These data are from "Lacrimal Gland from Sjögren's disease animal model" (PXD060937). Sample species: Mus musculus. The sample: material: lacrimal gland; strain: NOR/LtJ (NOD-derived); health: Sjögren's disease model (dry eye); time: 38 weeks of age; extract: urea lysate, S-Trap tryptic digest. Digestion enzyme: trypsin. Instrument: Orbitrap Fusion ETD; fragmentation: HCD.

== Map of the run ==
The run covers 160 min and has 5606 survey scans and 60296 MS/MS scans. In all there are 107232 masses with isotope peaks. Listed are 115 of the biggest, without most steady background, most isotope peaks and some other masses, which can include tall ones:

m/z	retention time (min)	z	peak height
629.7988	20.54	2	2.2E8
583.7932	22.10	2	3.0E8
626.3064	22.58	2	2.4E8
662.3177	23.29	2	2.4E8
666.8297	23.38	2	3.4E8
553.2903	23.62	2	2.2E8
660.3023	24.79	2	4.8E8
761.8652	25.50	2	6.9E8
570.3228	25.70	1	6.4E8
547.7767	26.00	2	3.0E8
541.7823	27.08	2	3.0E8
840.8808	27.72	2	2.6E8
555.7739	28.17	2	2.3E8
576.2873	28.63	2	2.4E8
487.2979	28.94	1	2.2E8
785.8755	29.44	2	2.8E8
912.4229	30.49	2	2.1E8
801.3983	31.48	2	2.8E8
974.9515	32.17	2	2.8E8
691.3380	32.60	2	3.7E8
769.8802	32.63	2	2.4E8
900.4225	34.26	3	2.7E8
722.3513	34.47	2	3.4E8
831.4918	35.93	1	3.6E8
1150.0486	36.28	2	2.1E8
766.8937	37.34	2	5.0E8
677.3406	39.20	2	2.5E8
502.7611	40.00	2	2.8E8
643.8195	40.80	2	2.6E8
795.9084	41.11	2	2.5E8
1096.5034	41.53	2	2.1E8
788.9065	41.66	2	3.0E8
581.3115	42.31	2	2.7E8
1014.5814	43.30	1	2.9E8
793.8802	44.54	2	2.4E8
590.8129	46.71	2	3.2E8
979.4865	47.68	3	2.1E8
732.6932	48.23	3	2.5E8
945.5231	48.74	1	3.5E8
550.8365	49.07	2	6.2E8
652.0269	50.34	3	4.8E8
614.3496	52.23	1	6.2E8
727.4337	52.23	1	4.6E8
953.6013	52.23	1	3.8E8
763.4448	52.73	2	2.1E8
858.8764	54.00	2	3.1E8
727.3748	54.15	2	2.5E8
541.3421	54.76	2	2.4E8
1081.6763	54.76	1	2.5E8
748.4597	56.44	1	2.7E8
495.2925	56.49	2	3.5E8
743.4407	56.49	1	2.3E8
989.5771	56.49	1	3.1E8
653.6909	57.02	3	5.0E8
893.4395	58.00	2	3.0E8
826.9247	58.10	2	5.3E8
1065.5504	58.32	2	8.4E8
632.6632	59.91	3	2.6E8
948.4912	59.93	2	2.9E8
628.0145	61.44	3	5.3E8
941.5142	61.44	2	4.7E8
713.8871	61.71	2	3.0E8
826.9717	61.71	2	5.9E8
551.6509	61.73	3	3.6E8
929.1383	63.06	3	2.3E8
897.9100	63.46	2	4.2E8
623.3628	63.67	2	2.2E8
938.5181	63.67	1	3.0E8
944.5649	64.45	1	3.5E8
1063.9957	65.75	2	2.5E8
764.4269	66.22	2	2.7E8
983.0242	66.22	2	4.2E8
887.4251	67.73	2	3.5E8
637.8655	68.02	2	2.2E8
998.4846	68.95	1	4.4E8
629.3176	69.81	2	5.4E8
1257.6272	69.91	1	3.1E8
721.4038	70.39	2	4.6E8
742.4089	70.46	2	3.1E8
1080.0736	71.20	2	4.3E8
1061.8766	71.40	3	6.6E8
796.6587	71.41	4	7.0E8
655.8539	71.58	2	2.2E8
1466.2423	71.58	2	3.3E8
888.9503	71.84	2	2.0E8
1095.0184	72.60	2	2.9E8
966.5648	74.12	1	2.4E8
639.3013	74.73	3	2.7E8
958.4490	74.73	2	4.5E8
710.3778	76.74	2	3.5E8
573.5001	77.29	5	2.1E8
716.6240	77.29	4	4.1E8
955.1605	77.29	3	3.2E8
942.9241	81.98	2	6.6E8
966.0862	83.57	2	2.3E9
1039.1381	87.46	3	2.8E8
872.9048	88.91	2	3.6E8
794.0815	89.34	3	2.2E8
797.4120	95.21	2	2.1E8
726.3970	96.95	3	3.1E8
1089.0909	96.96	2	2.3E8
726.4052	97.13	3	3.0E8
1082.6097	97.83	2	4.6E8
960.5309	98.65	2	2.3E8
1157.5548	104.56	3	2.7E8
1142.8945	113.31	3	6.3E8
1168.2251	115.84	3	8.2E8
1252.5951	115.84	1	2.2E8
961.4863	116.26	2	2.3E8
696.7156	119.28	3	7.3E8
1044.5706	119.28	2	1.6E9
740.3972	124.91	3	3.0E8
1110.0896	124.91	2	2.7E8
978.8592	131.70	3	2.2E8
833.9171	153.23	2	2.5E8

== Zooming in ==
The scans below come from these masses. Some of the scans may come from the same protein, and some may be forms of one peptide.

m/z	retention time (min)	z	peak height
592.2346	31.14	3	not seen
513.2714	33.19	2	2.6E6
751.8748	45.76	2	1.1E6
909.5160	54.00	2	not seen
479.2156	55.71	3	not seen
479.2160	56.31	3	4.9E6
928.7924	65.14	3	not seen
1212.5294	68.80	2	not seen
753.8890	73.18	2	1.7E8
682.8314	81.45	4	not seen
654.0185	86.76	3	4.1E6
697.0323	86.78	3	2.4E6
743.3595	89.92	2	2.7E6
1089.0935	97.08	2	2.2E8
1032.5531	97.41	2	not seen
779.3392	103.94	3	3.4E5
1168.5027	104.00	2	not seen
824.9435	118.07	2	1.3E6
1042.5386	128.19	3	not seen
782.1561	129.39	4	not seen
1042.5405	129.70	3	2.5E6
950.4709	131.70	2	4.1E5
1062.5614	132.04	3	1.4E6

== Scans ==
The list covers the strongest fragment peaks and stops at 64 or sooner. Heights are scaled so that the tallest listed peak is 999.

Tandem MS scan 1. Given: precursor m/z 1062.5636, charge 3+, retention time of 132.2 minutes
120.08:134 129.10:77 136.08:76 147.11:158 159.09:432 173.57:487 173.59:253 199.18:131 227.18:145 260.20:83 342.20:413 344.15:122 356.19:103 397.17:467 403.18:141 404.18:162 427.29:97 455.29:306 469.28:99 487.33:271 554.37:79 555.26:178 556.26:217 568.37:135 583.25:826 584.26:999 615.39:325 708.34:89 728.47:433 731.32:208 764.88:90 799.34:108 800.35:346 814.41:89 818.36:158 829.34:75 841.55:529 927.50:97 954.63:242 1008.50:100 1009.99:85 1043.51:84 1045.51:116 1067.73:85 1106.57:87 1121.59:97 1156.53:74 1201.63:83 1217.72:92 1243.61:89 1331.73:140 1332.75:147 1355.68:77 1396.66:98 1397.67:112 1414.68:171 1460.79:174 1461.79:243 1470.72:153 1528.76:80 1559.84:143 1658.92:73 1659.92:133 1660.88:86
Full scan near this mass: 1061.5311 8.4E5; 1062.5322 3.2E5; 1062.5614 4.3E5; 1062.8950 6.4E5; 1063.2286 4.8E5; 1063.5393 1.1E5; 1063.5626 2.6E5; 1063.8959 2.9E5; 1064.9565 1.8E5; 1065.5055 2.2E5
Rank 1: LLDIITEEGNSDGGIVVEDC[Methylthio]LILLQNLLK, probability 0.99
From: General vesicular transport factor p115 (Uso1, Q9Z1Z0)
Peak identities: 129.10 is y1-H2O, 147.11 is y1, 199.18 is a2, 227.18 is b2, 260.20 is y2, 342.20 is b3, 344.15 is int VED, 356.19 is int LQN, 427.29 is a4, 455.29 is b4, 469.28 is int LLQN, 487.33 is y4, 568.37 is b5, 615.39 is y5, 728.47 is y6, 841.55 is y7, 927.50 is b8, 954.63 is y8, 1067.73 is y9, 1121.59 is y21-NH3 2+, 1331.73 is y11, 1332.75 is y11 iso1, 1396.66 is b14-H2O, 1397.67 is b14-NH3, 1414.68 is b14, 1460.79 is y12, 1461.79 is y12 iso1, 1559.84 is y13, 1658.92 is y14, 1659.92 is y14 iso1

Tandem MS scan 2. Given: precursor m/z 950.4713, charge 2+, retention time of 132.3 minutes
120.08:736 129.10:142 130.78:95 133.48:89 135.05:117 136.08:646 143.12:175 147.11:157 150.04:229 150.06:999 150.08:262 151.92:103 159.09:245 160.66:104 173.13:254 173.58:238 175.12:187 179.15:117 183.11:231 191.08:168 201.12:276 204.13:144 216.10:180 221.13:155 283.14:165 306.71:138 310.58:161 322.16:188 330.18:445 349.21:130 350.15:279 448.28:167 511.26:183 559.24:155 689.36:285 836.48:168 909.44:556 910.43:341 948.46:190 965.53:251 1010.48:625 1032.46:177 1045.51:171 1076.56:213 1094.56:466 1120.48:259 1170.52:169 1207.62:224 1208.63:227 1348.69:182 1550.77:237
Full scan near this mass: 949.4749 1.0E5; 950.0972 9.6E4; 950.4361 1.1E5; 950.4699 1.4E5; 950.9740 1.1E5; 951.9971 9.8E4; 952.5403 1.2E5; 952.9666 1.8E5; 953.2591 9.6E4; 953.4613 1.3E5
Rank 1: YWSQQIEESTTVVTTK, probability 0.99
From: Keratin, type I cytoskeletal 18 (Krt18, P05784) (or a close relative)
Peak identities: 129.10 is y1-H2O, 136.08 is imm. Y, 147.11 is y1, 159.09 is imm. W, 322.16 is a2, 349.21 is y3, 350.15 is b2, 448.28 is y4, 836.48 is y8, 965.53 is y9, 1076.56 is y10-H2O, 1094.56 is y10, 1207.62 is y11, 1208.63 is y11 iso1, 1550.77 is y14

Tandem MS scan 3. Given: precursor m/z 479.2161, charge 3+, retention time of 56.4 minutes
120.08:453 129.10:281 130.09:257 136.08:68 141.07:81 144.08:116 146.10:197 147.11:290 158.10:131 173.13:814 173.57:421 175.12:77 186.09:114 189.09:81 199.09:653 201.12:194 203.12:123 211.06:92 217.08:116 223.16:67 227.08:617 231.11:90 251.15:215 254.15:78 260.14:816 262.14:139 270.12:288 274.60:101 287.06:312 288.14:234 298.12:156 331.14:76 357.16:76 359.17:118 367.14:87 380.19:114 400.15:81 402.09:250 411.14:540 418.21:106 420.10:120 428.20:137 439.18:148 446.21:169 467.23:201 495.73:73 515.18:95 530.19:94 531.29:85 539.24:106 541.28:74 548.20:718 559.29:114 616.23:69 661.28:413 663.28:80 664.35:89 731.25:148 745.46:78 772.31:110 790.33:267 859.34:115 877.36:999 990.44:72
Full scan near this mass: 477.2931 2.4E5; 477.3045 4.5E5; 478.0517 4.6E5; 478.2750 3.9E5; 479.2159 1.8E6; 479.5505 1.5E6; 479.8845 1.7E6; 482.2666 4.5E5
Rank 1: SSRDLIC[Methylthio]YC[Methylthio]RK, probability 0.90
From: Alpha-defensin 20 (Defa20, Q45VN2)
Peak identities: 129.10 is y1-H2O, 130.09 is y1-NH3, 136.08 is imm. Y, 147.11 is y1, 428.20 is b4-H2O, 439.18 is y6 2+, 446.21 is b4, 495.73 is y7 2+, 541.28 is b5-H2O, 559.29 is b5, 877.36 is y6, 990.44 is y7

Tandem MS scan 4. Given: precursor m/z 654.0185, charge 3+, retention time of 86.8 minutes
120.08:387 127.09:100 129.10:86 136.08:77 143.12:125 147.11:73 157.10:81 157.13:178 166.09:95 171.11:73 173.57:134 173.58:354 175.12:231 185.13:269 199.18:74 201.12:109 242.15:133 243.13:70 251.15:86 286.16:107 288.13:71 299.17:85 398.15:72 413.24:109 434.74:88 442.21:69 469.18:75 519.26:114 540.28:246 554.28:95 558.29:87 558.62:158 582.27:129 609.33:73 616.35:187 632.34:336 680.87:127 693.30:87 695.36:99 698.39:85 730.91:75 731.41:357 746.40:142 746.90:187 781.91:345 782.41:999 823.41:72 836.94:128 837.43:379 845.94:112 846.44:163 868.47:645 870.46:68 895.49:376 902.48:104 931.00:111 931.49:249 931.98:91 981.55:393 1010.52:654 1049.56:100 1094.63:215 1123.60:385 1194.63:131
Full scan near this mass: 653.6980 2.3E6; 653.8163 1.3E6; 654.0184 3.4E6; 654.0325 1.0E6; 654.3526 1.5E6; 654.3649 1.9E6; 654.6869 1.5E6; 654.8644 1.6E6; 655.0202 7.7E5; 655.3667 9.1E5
Rank 1: VGIQAMEHLIHVLQTDR, probability 0.99
From: General vesicular transport factor p115 (Uso1, Q9Z1Z0)
Peak identities: 129.10 is a2, 157.10 is b2, 175.12 is y1, 299.17 is int GIQ, 398.15 is int MEH, 434.74 is y7 2+, 469.18 is int AMEH, 519.26 is y4, 616.35 is y10 2+, 632.34 is y5, 680.87 is y11 2+, 731.41 is y6, 746.40 is y12 2+, 746.90 is y12 2+ iso1, 781.91 is y13 2+, 836.94 is y14-H2O 2+, 837.43 is y14-NH3 2+, 845.94 is y14 2+, 846.44 is y14 2+ iso1, 868.47 is y7, 902.48 is y15 2+, 931.00 is y16 2+, 981.55 is y8, 1094.63 is y9

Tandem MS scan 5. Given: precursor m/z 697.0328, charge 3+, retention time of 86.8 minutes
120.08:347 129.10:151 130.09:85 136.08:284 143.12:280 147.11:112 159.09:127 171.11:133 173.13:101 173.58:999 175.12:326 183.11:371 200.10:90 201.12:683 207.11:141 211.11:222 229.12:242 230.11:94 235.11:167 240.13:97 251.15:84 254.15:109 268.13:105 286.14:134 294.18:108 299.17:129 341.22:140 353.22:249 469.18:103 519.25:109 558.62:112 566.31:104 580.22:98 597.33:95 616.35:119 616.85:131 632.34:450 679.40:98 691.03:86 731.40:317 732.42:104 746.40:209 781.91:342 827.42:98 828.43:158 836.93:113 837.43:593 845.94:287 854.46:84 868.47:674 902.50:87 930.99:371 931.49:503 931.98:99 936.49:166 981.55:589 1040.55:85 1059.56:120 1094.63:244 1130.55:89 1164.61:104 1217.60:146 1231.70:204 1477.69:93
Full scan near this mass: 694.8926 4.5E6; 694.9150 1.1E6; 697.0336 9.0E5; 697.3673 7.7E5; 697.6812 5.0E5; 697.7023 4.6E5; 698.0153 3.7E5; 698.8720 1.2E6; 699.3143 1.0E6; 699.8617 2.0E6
Relative to scan 4, this peptide measures about 129.04 Da heavier. The two peak together, so the shorter may have broken off the longer in the ion source. The peaks in common include that scan's y7, y8, y9, y10 2+, y12 2+, y13 2+, y14 2+ and y16 2+. Shifted by that mass: that scan's b2 to 286.14 (b3 here).
Rank 1: EVGIQAMEHLIHVLQTDR, probability 0.99
From: General vesicular transport factor p115 (Uso1, Q9Z1Z0)
Peak identities: 143.12 is int GI-CO, 171.11 is int GI, 175.12 is y1, 200.10 is int QA, 201.12 is a2, 211.11 is b2-H2O, 229.12 is b2, 230.11 is int QT, 251.15 is int HL, 268.13 is b3-H2O, 286.14 is b3, 299.17 is int GIQ, 519.25 is y4, 616.35 is y10 2+, 616.85 is y10 2+ iso1, 632.34 is y5, 691.03 is p-H2O 3+, 731.40 is y6, 746.40 is y12 2+, 781.91 is y13 2+, 836.93 is y14-H2O 2+, 837.43 is y14-NH3 2+, 845.94 is y14 2+, 868.47 is y7, 930.99 is y16 2+, 931.49 is y16 2+ iso1, 981.55 is y8, 1094.63 is y9, 1231.70 is y10

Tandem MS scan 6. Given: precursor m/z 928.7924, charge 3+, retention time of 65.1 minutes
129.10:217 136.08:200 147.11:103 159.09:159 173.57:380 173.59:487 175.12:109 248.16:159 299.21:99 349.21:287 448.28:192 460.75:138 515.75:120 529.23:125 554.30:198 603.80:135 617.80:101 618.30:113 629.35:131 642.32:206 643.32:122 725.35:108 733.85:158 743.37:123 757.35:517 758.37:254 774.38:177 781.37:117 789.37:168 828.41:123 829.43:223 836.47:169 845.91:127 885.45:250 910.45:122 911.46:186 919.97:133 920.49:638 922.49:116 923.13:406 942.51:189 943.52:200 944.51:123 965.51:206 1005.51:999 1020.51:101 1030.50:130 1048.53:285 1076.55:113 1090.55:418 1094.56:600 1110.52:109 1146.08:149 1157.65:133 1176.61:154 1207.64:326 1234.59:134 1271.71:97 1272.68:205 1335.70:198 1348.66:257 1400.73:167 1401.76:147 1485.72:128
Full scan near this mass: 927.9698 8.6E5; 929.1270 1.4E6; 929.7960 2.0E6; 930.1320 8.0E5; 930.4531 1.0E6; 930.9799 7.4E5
Relative to scan 2, the neutral mass is about 884.43 Da heavier. Recurring here: that scan's y1, y3, y4, y8, y9, y10 and y11. Moved by the same mass: scan 2's b2 to 1234.59 (b9 here).
Rank 1: NREELDKYWSQQIEESTTVVTTK, probability 0.99
From: Keratin, type I cytoskeletal 18 (Krt18, P05784) (or a close relative)
Peak identities: 129.10 is y1-H2O, 136.08 is imm. Y, 147.11 is y1, 159.09 is imm. W, 248.16 is y2, 349.21 is y3, 448.28 is y4, 515.75 is b8-H2O 2+, 529.23 is b4, 617.80 is b9 2+, 618.30 is b9 2+ iso1, 642.32 is b5, 725.35 is b11 2+, 757.35 is b6, 789.37 is b12 2+, 836.47 is y8, 845.91 is b13 2+, 885.45 is b7, 910.45 is b14 2+, 923.13 is p-NH3 3+, 965.51 is y9, 1005.51 is y17-H2O 2+, 1020.51 is a8, 1030.50 is b8-H2O, 1048.53 is b8, 1076.55 is y10-H2O, 1094.56 is y10, 1110.52 is b18-H2O 2+, 1207.64 is y11, 1234.59 is b9, 1335.70 is y12

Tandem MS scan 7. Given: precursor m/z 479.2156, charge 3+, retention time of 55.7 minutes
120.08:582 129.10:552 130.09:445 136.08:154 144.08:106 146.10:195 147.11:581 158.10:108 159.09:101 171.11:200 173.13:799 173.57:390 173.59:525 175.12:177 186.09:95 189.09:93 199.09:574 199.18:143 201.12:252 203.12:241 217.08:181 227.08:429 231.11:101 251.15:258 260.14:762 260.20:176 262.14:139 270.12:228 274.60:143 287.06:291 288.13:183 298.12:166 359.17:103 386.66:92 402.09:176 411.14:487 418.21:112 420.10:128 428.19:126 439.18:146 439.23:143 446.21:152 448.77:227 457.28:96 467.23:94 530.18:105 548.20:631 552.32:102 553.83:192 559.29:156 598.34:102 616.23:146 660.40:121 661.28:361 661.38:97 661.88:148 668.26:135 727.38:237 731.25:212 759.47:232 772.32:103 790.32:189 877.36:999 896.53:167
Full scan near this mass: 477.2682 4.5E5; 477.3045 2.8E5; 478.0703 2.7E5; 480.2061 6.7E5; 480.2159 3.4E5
The same precursor as scan 3. Shared peaks include that scan's b4, b5, y1, y6 and y6 2+.
Rank 1: SSRDLIC[Methylthio]YC[Methylthio]RK, probability 0.90
From: Alpha-defensin 20 (Defa20, Q45VN2)
Peak identities: 129.10 is y1-H2O, 130.09 is y1-NH3, 136.08 is imm. Y, 147.11 is y1, 418.21 is a4, 428.19 is b4-H2O, 439.18 is y6 2+, 446.21 is b4, 559.29 is b5, 877.36 is y6

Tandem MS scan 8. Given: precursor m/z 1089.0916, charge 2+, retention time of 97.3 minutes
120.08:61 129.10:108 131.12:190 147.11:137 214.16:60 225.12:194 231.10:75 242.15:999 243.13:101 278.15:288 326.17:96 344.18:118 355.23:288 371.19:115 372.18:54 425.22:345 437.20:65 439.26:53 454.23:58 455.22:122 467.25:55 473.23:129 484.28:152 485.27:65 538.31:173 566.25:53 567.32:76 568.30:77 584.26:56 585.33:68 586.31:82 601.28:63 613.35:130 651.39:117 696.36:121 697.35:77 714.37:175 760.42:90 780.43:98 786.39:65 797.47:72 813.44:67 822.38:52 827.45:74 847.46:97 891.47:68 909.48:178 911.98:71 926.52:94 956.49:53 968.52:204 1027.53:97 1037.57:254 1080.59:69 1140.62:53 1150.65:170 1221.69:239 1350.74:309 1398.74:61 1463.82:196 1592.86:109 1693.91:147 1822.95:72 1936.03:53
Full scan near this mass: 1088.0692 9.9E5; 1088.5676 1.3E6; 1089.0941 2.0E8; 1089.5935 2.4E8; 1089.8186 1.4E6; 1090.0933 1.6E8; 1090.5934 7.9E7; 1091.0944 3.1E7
Rank 1: LQLETEIEALKEELLFMK, probability 0.99
From: Keratin, type I cytoskeletal 18 (Krt18, P05784) (or a close relative)
Peak identities: 120.08 is imm. F, 129.10 is y1-H2O, 147.11 is y1, 214.16 is a2, 225.12 is b2-NH3, 231.10 is int ET, 242.15 is b2, 243.13 is int LE, 278.15 is y2, 326.17 is int LET-H2O, 344.18 is int LET, 355.23 is b3, 371.19 is int QLE, 425.22 is y3, 467.25 is b4-NH3, 473.23 is int LETE, 484.28 is b4, 538.31 is y4, 567.32 is b5-H2O, 568.30 is b5-NH3, 585.33 is b5, 651.39 is y5, 696.36 is b6-H2O, 714.37 is b6, 780.43 is y6, 827.45 is b7, 847.46 is y14 2+, 891.47 is y7-H2O, 909.48 is y7, 911.98 is y15 2+, 956.49 is b8, 968.52 is y16 2+, 1027.53 is b9, 1037.57 is y8, 1080.59 is p-NH3 2+, 1140.62 is b10, 1150.65 is y9, 1221.69 is y10, 1350.74 is y11, 1463.82 is y12, 1592.86 is y13, 1693.91 is y14, 1822.95 is y15, 1936.03 is y16

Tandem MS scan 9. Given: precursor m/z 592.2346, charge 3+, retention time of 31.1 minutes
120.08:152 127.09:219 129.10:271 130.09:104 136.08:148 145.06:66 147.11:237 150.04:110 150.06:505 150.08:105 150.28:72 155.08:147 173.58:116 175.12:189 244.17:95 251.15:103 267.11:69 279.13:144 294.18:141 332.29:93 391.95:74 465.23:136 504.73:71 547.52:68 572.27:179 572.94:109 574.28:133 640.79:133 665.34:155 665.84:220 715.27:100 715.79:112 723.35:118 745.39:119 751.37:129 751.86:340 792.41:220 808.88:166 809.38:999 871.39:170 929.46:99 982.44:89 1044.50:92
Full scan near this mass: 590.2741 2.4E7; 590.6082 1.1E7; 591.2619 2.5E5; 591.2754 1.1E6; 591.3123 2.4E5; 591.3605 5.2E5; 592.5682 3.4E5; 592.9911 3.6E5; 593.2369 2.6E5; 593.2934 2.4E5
Rank 1: GSSNC[Methylthio]GGGTHGYNNEFK, probability 0.90
From: Ectonucleotide pyrophosphatase/phosphodiesterase family member 3 (Enpp3, Q6DYE8)
Peak identities: 120.08 is imm. F, 129.10 is y1-H2O, 130.09 is y1-NH3, 136.08 is imm. Y, 145.06 is b2, 147.11 is y1, 294.18 is y2, 504.73 is y8 2+, 640.79 is y12 2+, 715.27 is y13 2+, 871.39 is y7

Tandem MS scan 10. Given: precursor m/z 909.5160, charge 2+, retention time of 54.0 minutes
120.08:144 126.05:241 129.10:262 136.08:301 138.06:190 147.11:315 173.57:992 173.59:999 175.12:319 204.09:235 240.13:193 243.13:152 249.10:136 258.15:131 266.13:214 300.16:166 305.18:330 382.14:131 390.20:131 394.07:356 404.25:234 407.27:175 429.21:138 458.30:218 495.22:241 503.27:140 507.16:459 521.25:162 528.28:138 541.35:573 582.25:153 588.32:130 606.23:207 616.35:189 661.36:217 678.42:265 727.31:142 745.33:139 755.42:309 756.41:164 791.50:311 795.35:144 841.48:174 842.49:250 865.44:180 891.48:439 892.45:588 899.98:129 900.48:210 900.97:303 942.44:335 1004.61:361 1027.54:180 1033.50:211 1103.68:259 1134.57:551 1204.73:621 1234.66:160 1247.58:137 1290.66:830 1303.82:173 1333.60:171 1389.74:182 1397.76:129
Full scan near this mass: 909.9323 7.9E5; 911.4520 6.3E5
Rank 1: LEGTNVTVNVLHPGIVR, probability 0.99
From: Retinol dehydrogenase 14 (Rdh14, Q9ERI6)
Peak identities: 175.12 is y1, 243.13 is b2, 300.16 is b3, 541.35 is y5, 678.42 is y6, 791.50 is y7, 1004.61 is y9, 1027.54 is b10, 1103.68 is y10, 1204.73 is y11, 1303.82 is y12

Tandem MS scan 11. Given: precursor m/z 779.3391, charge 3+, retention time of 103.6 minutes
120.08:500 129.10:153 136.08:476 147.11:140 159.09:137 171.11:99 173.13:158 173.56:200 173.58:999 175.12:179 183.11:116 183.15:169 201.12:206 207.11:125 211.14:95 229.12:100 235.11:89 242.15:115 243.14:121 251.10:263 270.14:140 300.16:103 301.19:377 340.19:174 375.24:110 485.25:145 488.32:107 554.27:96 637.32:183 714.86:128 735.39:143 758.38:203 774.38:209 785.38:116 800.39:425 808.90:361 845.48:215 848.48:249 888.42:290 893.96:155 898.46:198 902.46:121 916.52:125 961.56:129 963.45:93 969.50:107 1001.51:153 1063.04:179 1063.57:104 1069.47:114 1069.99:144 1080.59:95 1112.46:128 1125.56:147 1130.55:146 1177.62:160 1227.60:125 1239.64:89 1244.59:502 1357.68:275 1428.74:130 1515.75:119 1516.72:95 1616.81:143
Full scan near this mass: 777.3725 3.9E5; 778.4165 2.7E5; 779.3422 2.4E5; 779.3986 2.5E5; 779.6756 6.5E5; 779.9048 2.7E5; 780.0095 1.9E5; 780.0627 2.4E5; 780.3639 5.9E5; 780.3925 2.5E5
Rank 1: DYPLELFMSQC[Methylthio]YGNVNDPGK, probability 0.90
From: 2-oxoisovalerate dehydrogenase subunit alpha, mitochondrial (Bckdha, P50136)
Peak identities: 120.08 is imm. F, 129.10 is y1-H2O, 136.08 is imm. Y, 147.11 is y1, 251.10 is a2, 301.19 is y3, 340.19 is int PLE, 800.39 is y8, 963.45 is y9, 1112.46 is y10
Further peaks fit a co-eluting peptide: LSSC[Methylthio]DGLTSAINELNHC[Methylthio]LSLR, charge 3, m/z 780.03; its peaks: 175.12 is y1, 201.12 is b2, 375.24 is y3, 488.32 is y4, 637.32 is y5, 774.38 is y6, 888.42 is y7, 1001.51 is y8, 1130.55 is y9, 1244.59 is y10, 1357.68 is y11, 1515.75 is y13

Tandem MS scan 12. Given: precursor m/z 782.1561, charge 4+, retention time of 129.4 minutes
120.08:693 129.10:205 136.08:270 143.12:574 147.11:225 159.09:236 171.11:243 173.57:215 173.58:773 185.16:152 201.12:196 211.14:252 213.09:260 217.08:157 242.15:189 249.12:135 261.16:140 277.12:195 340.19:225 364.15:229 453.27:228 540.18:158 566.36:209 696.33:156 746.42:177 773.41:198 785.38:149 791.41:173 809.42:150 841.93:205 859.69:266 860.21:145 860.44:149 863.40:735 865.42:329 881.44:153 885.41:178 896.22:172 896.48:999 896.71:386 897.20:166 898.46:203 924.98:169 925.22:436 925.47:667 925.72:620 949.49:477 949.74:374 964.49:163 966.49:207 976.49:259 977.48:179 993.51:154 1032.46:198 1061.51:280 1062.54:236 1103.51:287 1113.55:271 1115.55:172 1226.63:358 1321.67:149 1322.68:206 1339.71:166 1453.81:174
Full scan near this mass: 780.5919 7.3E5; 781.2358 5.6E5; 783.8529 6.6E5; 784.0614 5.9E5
Rank 1: GISEFIVMAADAEPLEIILHLPLLC[Methylthio]EDK, probability 0.90
From: NHP2-like protein 1 (Snu13, Q9D0T1)
Peak identities: 120.08 is imm. F, 129.10 is y1-H2O, 143.12 is a2, 147.11 is y1, 171.11 is b2, 340.19 is int EPL, 364.15 is int SEF, 453.27 is int PLEI, 540.18 is y4, 566.36 is int PLEII, 746.42 is b7, 791.41 is y13 2+, 863.40 is y7, 896.48 is y15 2+, 976.49 is y8, 1113.55 is y9, 1226.63 is y10, 1322.68 is y11-NH3, 1339.71 is y11

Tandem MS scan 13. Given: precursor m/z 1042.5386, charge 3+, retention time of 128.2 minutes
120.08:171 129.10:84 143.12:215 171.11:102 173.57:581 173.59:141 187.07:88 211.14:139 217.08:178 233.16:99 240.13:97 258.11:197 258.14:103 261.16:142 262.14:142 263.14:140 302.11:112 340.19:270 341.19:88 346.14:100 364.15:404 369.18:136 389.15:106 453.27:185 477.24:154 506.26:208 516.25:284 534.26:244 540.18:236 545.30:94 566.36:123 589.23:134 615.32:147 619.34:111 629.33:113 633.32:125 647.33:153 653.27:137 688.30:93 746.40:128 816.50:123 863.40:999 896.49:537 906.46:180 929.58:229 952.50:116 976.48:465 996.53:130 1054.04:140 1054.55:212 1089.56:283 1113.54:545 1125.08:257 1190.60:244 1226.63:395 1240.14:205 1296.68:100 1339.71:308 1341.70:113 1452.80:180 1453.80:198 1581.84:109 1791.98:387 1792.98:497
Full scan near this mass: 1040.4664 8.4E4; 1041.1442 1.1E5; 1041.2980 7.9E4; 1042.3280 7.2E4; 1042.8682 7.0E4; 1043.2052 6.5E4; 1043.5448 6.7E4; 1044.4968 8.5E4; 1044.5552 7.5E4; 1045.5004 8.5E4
Same neutral mass as scan 12, at another charge. Recurring here: that scan's b7, y4, y7, y8, y9, y10, y11 and y15 2+.
Rank 1: GISEFIVMAADAEPLEIILHLPLLC[Methylthio]EDK, probability 0.99
From: NHP2-like protein 1 (Snu13, Q9D0T1)
Peak identities: 120.08 is imm. F, 129.10 is y1-H2O, 143.12 is a2, 171.11 is b2, 187.07 is int AD, 211.14 is int PL, 217.08 is int SE, 233.16 is int FI-CO, 240.13 is b3-H2O, 258.11 is int AAD, 258.14 is b3, 261.16 is int FI, 262.14 is y2, 340.19 is int EPL, 346.14 is int SEF-H2O, 364.15 is int SEF, 369.18 is b4-H2O, 389.15 is int MAAD, 453.27 is int PLEI, 477.24 is int ISEF, 506.26 is a5, 516.25 is b5-H2O, 534.26 is b5, 540.18 is y4, 566.36 is int PLEII, 619.34 is a6, 629.33 is b6-H2O, 647.33 is b6, 653.27 is y5, 746.40 is b7, 863.40 is y7, 896.49 is y15 2+, 952.50 is y16-NH3 2+, 976.48 is y8, 996.53 is y17 2+, 1054.04 is y18 2+, 1054.55 is y18 2+ iso1, 1089.56 is y19 2+, 1113.54 is y9, 1125.08 is y20 2+, 1190.60 is y21 2+, 1226.63 is y10, 1240.14 is y22 2+, 1296.68 is y23 2+, 1339.71 is y11, 1452.80 is y12, 1453.80 is y12 iso1, 1581.84 is y13, 1791.98 is y15, 1792.98 is y15 iso1

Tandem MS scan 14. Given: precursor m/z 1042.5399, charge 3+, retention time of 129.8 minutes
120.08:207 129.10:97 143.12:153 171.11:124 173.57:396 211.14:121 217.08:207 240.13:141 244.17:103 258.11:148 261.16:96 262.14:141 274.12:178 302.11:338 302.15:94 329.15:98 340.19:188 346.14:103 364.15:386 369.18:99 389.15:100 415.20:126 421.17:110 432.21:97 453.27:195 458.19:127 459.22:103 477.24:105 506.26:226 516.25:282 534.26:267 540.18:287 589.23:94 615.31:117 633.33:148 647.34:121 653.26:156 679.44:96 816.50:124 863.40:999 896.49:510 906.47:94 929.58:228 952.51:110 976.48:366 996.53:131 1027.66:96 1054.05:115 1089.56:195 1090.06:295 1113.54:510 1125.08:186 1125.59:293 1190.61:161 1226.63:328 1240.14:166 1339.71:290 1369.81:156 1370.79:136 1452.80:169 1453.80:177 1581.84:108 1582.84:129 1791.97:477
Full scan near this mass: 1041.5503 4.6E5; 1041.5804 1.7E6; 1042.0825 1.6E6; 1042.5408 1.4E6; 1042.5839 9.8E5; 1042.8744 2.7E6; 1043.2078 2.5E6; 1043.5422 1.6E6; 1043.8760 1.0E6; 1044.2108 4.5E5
Same neutral mass as scan 12, at another charge and at about the same time. Shared peaks include that scan's b2, y4, y7, y8, y9, y10, y11 and y15 2+.
Rank 1: GISEFIVMAADAEPLEIILHLPLLC[Methylthio]EDK, probability 0.99
From: NHP2-like protein 1 (Snu13, Q9D0T1)
Peak identities: 120.08 is imm. F, 129.10 is y1-H2O, 143.12 is a2, 171.11 is b2, 211.14 is int PL, 217.08 is int SE, 240.13 is b3-H2O, 258.11 is int AAD, 261.16 is int FI, 262.14 is y2, 302.15 is int VMA, 329.15 is int AADA, 340.19 is int EPL, 346.14 is int SEF-H2O, 364.15 is int SEF, 369.18 is b4-H2O, 389.15 is int MAAD, 453.27 is int PLEI, 477.24 is int ISEF, 506.26 is a5, 516.25 is b5-H2O, 534.26 is b5, 540.18 is y4, 647.34 is b6, 653.26 is y5, 863.40 is y7, 896.49 is y15 2+, 976.48 is y8, 996.53 is y17 2+, 1054.05 is y18 2+, 1089.56 is y19 2+, 1090.06 is y19 2+ iso1, 1113.54 is y9, 1125.08 is y20 2+, 1125.59 is y20 2+ iso1, 1190.61 is y21 2+, 1226.63 is y10, 1240.14 is y22 2+, 1339.71 is y11, 1452.80 is y12, 1453.80 is y12 iso1, 1581.84 is y13, 1582.84 is y13 iso1, 1791.97 is y15

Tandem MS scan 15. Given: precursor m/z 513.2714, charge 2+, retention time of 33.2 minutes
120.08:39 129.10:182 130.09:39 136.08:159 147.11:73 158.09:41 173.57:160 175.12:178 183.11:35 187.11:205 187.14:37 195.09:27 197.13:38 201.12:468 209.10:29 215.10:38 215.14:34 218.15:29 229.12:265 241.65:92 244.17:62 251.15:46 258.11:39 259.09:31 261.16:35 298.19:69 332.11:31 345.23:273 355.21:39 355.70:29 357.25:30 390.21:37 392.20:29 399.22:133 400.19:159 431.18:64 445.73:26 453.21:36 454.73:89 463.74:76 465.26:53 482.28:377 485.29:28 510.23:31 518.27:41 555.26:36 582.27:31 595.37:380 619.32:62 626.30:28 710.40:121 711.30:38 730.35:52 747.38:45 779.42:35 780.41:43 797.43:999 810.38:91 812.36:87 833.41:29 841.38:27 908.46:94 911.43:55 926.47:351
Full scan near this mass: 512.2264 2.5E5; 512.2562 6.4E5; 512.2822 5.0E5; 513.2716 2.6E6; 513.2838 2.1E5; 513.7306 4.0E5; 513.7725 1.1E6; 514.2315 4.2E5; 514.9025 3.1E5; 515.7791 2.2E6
Rank 1: VESDIHGLR, probability 0.99
From: Keratin, type I cytoskeletal 18 (Krt18, P05784) (or a close relative)
Peak identities: 158.09 is y1-NH3, 175.12 is y1, 195.09 is int HG, 201.12 is a2, 229.12 is b2, 241.65 is y4 2+, 251.15 is int IH, 298.19 is y5 2+, 332.11 is int ESD, 345.23 is y3, 355.70 is y6 2+, 390.21 is y7-H2O 2+, 399.22 is y7 2+, 431.18 is b4, 453.21 is int SDIH, 454.73 is y8-H2O 2+, 463.74 is y8 2+, 465.26 is y4-NH3, 482.28 is y4, 595.37 is y5, 710.40 is y6, 779.42 is y7-H2O, 780.41 is y7-NH3, 797.43 is y7, 833.41 is b8-H2O, 908.46 is y8-H2O, 926.47 is y8

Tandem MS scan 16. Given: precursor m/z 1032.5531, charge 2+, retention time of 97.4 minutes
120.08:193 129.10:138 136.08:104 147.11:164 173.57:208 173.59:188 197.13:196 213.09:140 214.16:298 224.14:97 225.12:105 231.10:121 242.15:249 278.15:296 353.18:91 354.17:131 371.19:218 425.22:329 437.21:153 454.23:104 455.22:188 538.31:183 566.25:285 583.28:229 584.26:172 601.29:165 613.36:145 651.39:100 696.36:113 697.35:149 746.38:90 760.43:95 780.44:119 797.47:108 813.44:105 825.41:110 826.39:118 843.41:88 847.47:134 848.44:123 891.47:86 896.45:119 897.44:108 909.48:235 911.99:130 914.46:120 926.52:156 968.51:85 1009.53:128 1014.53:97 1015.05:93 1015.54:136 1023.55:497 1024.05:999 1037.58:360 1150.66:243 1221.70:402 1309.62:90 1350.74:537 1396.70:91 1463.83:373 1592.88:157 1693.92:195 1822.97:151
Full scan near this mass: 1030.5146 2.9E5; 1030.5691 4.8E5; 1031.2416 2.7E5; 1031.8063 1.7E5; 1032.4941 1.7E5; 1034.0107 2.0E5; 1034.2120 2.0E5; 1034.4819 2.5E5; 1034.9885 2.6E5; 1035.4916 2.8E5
Relative to scan 8, this peptide measures about 113.08 Da lighter. Recurring here: scan 8's y11, y12, y13, y14, y14 2+, y15, y15 2+ and y16 2+. Shifted by that mass: that scan's b3 to 242.15 (b2 here), b4 to 371.19 (b3 here), b6 to 601.29 (b5 here), b8 to 843.41 (b7 here), b9 to 914.46 (b8 here).
Rank 1: QLETEIEALKEELLFMK, probability 0.99
From: Keratin, type I cytoskeletal 18 (Krt18, P05784) (or a close relative)
Peak identities: 120.08 is imm. F, 129.10 is y1-H2O, 147.11 is y1, 213.09 is int ET-H2O, 214.16 is a2, 224.14 is b2-H2O, 225.12 is b2-NH3, 231.10 is int ET, 242.15 is b2, 278.15 is y2, 353.18 is b3-H2O, 354.17 is b3-NH3, 371.19 is b3, 425.22 is y3, 454.23 is b4-H2O, 455.22 is b4-NH3, 538.31 is y4, 583.28 is b5-H2O, 584.26 is b5-NH3, 601.29 is b5, 651.39 is y5, 696.36 is b6-H2O, 697.35 is b6-NH3, 780.44 is y6, 825.41 is b7-H2O, 826.39 is b7-NH3, 843.41 is b7, 847.47 is y14 2+, 891.47 is y7-H2O, 896.45 is b8-H2O, 909.48 is y7, 911.99 is y15 2+, 914.46 is b8, 968.51 is y16 2+, 1009.53 is b9-H2O, 1023.55 is p-H2O 2+, 1024.05 is p-NH3 2+, 1037.58 is y8, 1150.66 is y9, 1221.70 is y10, 1350.74 is y11, 1396.70 is b12-NH3, 1463.83 is y12, 1592.88 is y13, 1693.92 is y14, 1822.97 is y15

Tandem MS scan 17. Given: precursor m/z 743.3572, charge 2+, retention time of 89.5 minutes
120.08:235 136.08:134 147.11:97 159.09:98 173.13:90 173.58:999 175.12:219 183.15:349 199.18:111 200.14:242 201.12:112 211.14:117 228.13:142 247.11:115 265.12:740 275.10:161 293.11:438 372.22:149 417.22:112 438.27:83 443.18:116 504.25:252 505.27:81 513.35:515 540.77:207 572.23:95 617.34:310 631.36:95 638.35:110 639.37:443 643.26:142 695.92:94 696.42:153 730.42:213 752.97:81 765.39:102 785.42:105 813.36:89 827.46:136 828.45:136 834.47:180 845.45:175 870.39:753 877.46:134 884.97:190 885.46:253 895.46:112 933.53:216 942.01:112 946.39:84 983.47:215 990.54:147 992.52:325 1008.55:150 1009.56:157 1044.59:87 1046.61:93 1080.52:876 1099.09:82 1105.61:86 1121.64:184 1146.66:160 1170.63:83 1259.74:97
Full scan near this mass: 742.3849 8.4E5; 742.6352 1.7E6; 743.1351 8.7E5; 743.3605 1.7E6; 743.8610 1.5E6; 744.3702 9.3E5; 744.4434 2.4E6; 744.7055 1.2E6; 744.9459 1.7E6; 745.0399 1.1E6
Rank 1: EYLPIGGLAEFC[Methylthio]K, probability 0.99
From: Aspartate aminotransferase, mitochondrial (Got2, P05202)
Peak identities: 120.08 is imm. F, 136.08 is imm. Y, 147.11 is y1, 228.13 is int IGG, 265.12 is a2, 275.10 is b2-H2O, 293.11 is b2, 438.27 is int PIGGL, 443.18 is y3, 540.77 is y10 2+, 572.23 is y4, 643.26 is y5, 813.36 is y7, 870.39 is y8, 983.47 is y9, 1080.52 is y10

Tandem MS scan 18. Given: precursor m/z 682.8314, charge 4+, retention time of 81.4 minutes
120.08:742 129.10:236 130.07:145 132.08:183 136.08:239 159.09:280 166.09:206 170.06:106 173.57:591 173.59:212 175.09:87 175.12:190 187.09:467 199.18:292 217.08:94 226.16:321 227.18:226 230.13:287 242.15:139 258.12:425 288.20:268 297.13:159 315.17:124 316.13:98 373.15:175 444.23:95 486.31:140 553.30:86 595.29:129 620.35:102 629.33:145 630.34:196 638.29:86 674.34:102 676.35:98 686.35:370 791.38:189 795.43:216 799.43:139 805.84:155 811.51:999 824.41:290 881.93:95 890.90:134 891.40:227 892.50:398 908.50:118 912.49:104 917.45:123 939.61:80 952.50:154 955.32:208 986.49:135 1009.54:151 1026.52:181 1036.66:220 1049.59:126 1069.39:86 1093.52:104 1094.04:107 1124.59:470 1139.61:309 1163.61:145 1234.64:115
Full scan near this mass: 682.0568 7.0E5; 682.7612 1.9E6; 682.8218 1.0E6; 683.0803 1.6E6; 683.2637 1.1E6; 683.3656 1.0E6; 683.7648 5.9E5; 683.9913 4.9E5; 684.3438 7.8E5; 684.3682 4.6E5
Rank 1: AWVWNTHADFADEC[Methylthio]PKPELLAIR, probability 0.99
From: Ran-specific GTPase-activating protein (Ranbp1, P34022)
Peak identities: 120.08 is imm. F, 159.09 is imm. W, 175.12 is y1, 230.13 is a2, 258.12 is b2, 288.20 is y2, 791.38 is y20 3+, 811.51 is y7, 881.93 is y15 2+, 917.45 is y16 2+, 939.61 is y8, 1036.66 is y9, 1093.52 is y19 2+

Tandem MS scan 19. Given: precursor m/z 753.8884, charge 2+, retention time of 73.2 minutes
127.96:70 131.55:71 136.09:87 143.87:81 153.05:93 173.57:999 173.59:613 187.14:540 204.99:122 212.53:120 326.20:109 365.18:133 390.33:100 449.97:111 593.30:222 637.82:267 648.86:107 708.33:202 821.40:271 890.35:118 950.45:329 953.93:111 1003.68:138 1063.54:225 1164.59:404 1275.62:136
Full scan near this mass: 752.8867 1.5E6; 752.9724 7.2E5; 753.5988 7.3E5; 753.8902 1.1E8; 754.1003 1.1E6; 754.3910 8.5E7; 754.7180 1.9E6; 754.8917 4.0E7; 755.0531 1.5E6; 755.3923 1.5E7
Rank 1: TLQTLEIDLDSMK, probability 0.99
From: Keratin, type I cytoskeletal 18 (Krt18, P05784) (or a close relative)
Peak identities: 187.14 is a2, 365.18 is y3, 593.30 is y5, 637.82 is y11-H2O 2+, 708.33 is y6, 821.40 is y7, 950.45 is y8, 1063.54 is y9, 1164.59 is y10, 1275.62 is y11-NH3

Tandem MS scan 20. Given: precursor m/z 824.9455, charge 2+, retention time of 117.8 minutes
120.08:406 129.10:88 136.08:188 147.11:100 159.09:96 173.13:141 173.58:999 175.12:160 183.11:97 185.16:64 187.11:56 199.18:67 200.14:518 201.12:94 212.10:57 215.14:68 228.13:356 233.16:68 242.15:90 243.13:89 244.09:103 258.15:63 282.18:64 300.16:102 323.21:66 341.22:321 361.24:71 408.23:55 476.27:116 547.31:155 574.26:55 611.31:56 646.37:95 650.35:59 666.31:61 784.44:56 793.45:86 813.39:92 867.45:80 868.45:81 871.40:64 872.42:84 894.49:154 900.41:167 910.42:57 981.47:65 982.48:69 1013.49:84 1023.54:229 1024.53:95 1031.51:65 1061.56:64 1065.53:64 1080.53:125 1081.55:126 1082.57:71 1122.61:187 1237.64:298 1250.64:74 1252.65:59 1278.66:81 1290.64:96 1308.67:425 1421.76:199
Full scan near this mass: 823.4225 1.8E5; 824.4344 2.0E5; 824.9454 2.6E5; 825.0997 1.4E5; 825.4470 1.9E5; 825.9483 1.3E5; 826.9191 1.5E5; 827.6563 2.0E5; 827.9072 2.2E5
Rank 1: NLLADVETFVADTLK, probability 0.99
From: Src kinase-associated phosphoprotein 2 (Skap2, Q3UND0)
Peak identities: 120.08 is imm. F, 129.10 is y1-H2O, 147.11 is y1, 200.14 is a2, 215.14 is int TL, 228.13 is b2, 300.16 is int LAD, 323.21 is b3-H2O, 341.22 is b3, 361.24 is y3, 476.27 is y4, 547.31 is y5, 646.37 is y6, 793.45 is y7, 894.49 is y8, 1023.54 is y9, 1122.61 is y10, 1237.64 is y11, 1290.64 is y12-H2O, 1308.67 is y12, 1421.76 is y13

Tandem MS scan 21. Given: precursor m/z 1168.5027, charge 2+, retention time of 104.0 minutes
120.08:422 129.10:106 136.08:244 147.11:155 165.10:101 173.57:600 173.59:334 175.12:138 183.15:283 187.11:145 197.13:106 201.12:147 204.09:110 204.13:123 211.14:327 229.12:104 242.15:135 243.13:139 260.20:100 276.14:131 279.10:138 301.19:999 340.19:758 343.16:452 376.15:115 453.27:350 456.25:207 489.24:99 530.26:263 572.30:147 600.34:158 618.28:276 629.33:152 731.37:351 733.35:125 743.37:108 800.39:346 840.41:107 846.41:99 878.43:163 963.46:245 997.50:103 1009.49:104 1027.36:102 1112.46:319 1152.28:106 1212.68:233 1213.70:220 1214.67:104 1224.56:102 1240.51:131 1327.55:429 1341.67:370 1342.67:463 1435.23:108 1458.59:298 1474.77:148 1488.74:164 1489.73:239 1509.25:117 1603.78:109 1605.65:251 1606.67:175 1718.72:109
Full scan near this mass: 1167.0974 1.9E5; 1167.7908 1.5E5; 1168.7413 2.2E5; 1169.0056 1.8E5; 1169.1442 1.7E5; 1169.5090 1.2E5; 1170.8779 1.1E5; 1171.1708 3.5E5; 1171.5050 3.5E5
The same neutral mass as scan 11, in a different charge state and at about the same time. The peaks in common include that scan's y1, y3, y8, y9 and y10.
Rank 1: DYPLELFMSQC[Methylthio]YGNVNDPGK, probability 0.99
From: 2-oxoisovalerate dehydrogenase subunit alpha, mitochondrial (Bckdha, P50136)
Peak identities: 120.08 is imm. F, 129.10 is y1-H2O, 136.08 is imm. Y, 147.11 is y1, 183.15 is int PL-CO, 187.11 is y2-NH3, 204.13 is y2, 211.14 is int PL, 243.13 is int LE, 279.10 is b2, 301.19 is y3, 340.19 is int PLE, 376.15 is b3, 453.27 is int PLEL, 489.24 is b4, 530.26 is y5, 600.34 is int PLELF, 618.28 is b5, 629.33 is y6, 731.37 is b6, 743.37 is y7, 800.39 is y8, 878.43 is b7, 963.46 is y9, 1009.49 is b8, 1112.46 is y10, 1224.56 is b10, 1240.51 is y11, 1327.55 is y12, 1458.59 is y13, 1605.65 is y14, 1718.72 is y15

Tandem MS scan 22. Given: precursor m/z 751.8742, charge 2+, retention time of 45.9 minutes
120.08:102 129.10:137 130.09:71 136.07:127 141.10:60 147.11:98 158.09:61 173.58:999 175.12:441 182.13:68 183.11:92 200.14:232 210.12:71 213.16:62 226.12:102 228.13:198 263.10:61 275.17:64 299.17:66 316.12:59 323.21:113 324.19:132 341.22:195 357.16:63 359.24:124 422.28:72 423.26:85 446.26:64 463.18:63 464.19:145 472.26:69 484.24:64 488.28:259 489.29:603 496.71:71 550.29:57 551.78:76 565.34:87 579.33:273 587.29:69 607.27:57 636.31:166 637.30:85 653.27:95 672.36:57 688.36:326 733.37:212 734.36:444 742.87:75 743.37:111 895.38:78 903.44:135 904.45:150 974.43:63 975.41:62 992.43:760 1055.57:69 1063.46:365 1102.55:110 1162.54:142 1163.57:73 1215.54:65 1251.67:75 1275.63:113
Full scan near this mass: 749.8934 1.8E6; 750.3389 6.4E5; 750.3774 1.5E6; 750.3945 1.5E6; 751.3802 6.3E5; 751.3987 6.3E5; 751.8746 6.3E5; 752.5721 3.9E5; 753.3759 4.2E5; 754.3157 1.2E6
Rank 1: QVLVAPGNAGTAC[Methylthio]AGK, probability 0.99
From: Trifunctional purine biosynthetic protein adenosine-3 (Gart, Q64737)
Peak identities: 129.10 is y1-H2O, 130.09 is y1-NH3, 147.11 is y1, 200.14 is a2, 210.12 is b2-H2O, 226.12 is int APG, 228.13 is b2, 275.17 is y3, 323.21 is b3-H2O, 324.19 is b3-NH3, 341.22 is b3, 422.28 is b4-H2O, 423.26 is b4-NH3, 496.71 is y11 2+, 653.27 is y7, 742.87 is p-H2O 2+, 743.37 is p-NH3 2+, 895.38 is y10, 974.43 is y11-H2O, 975.41 is y11-NH3, 992.43 is y11, 1063.46 is y12, 1162.54 is y13, 1275.63 is y14

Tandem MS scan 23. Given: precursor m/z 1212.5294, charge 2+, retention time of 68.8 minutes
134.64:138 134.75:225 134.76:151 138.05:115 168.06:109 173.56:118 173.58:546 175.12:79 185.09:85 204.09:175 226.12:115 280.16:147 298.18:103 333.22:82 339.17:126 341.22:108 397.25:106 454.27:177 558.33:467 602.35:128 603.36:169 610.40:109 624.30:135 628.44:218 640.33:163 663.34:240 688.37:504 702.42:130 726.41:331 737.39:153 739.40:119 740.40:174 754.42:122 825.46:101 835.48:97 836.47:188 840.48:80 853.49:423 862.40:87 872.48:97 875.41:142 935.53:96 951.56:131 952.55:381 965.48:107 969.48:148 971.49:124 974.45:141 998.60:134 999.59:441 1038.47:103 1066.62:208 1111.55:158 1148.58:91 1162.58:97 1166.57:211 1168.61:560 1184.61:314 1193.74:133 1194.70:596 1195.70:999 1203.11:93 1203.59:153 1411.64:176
Rank 1: LLDGDEGPN[Deamidated]TGGMGAYC[Methylthio]PAPQVSK, probability 0.65 or LLDGDEGPNTGGMGAYC[Methylthio]PAPQVSK with an M+1 precursor, probability 0.15
The extra dalton could be deamidation or an isotope peak.
From: Trifunctional purine biosynthetic protein adenosine-3 (Gart, Q64737), if the peptide is right
Peak identities (top candidate): 333.22 is y3, 558.33 is y5, 726.41 is y7, 875.41 is y8, 1038.47 is y9, 1411.64 is y14

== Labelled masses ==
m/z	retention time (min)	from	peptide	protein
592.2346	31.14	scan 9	GSSNC[Methylthio]GGGTHGYNNEFK	Enpp3
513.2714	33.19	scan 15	VESDIHGLR	Krt18 (or a close relative)
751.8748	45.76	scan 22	QVLVAPGNAGTAC[Methylthio]AGK	Gart
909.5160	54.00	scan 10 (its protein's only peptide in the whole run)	LEGTNVTVNVLHPGIVR	Rdh14 (rests on one peptide)
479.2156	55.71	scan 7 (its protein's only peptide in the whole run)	SSRDLIC[Methylthio]YC[Methylthio]RK	Defa20 (rests on one peptide)
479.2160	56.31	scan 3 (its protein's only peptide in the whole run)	SSRDLIC[Methylthio]YC[Methylthio]RK	Defa20 (rests on one peptide)
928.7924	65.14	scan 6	NREELDKYWSQQIEESTTVVTTK	Krt18 (or a close relative)
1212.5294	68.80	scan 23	LLDGDEGPN[Deamidated]TGGMGAYC[Methylthio]PAPQVSK (uncertain)	Gart, if the peptide is right
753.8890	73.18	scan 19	TLQTLEIDLDSMK	Krt18 (or a close relative)
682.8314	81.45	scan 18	AWVWNTHADFADEC[Methylthio]PKPELLAIR	Ranbp1
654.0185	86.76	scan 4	VGIQAMEHLIHVLQTDR	Uso1
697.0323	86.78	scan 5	EVGIQAMEHLIHVLQTDR	Uso1
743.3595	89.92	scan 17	EYLPIGGLAEFC[Methylthio]K	Got2
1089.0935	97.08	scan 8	LQLETEIEALKEELLFMK	Krt18 (or a close relative)
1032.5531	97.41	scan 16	QLETEIEALKEELLFMK	Krt18 (or a close relative)
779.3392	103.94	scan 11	DYPLELFMSQC[Methylthio]YGNVNDPGK	Bckdha
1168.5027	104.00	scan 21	DYPLELFMSQC[Methylthio]YGNVNDPGK	Bckdha
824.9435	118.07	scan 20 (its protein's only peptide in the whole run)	NLLADVETFVADTLK	Skap2 (rests on one peptide)
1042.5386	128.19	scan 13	GISEFIVMAADAEPLEIILHLPLLC[Methylthio]EDK	Snu13
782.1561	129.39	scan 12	GISEFIVMAADAEPLEIILHLPLLC[Methylthio]EDK	Snu13
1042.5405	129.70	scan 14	GISEFIVMAADAEPLEIILHLPLLC[Methylthio]EDK	Snu13
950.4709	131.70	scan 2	YWSQQIEESTTVVTTK	Krt18 (or a close relative)
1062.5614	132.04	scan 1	LLDIITEEGNSDGGIVVEDC[Methylthio]LILLQNLLK	Uso1

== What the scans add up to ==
- Scans 1, 4 and 5: 3 peptides of General vesicular transport factor p115 (Uso1, Q9Z1Z0). These scans cover residues 56-73 and 213-241 of its 959 residues.
- Scans 2, 6, 8, 15, 16 and 19: 6 peptides of Keratin, type I cytoskeletal 18 (Krt18, P05784). These scans cover residues 171-179, 190-207, 256-278 and 295-307 of its 423 residues.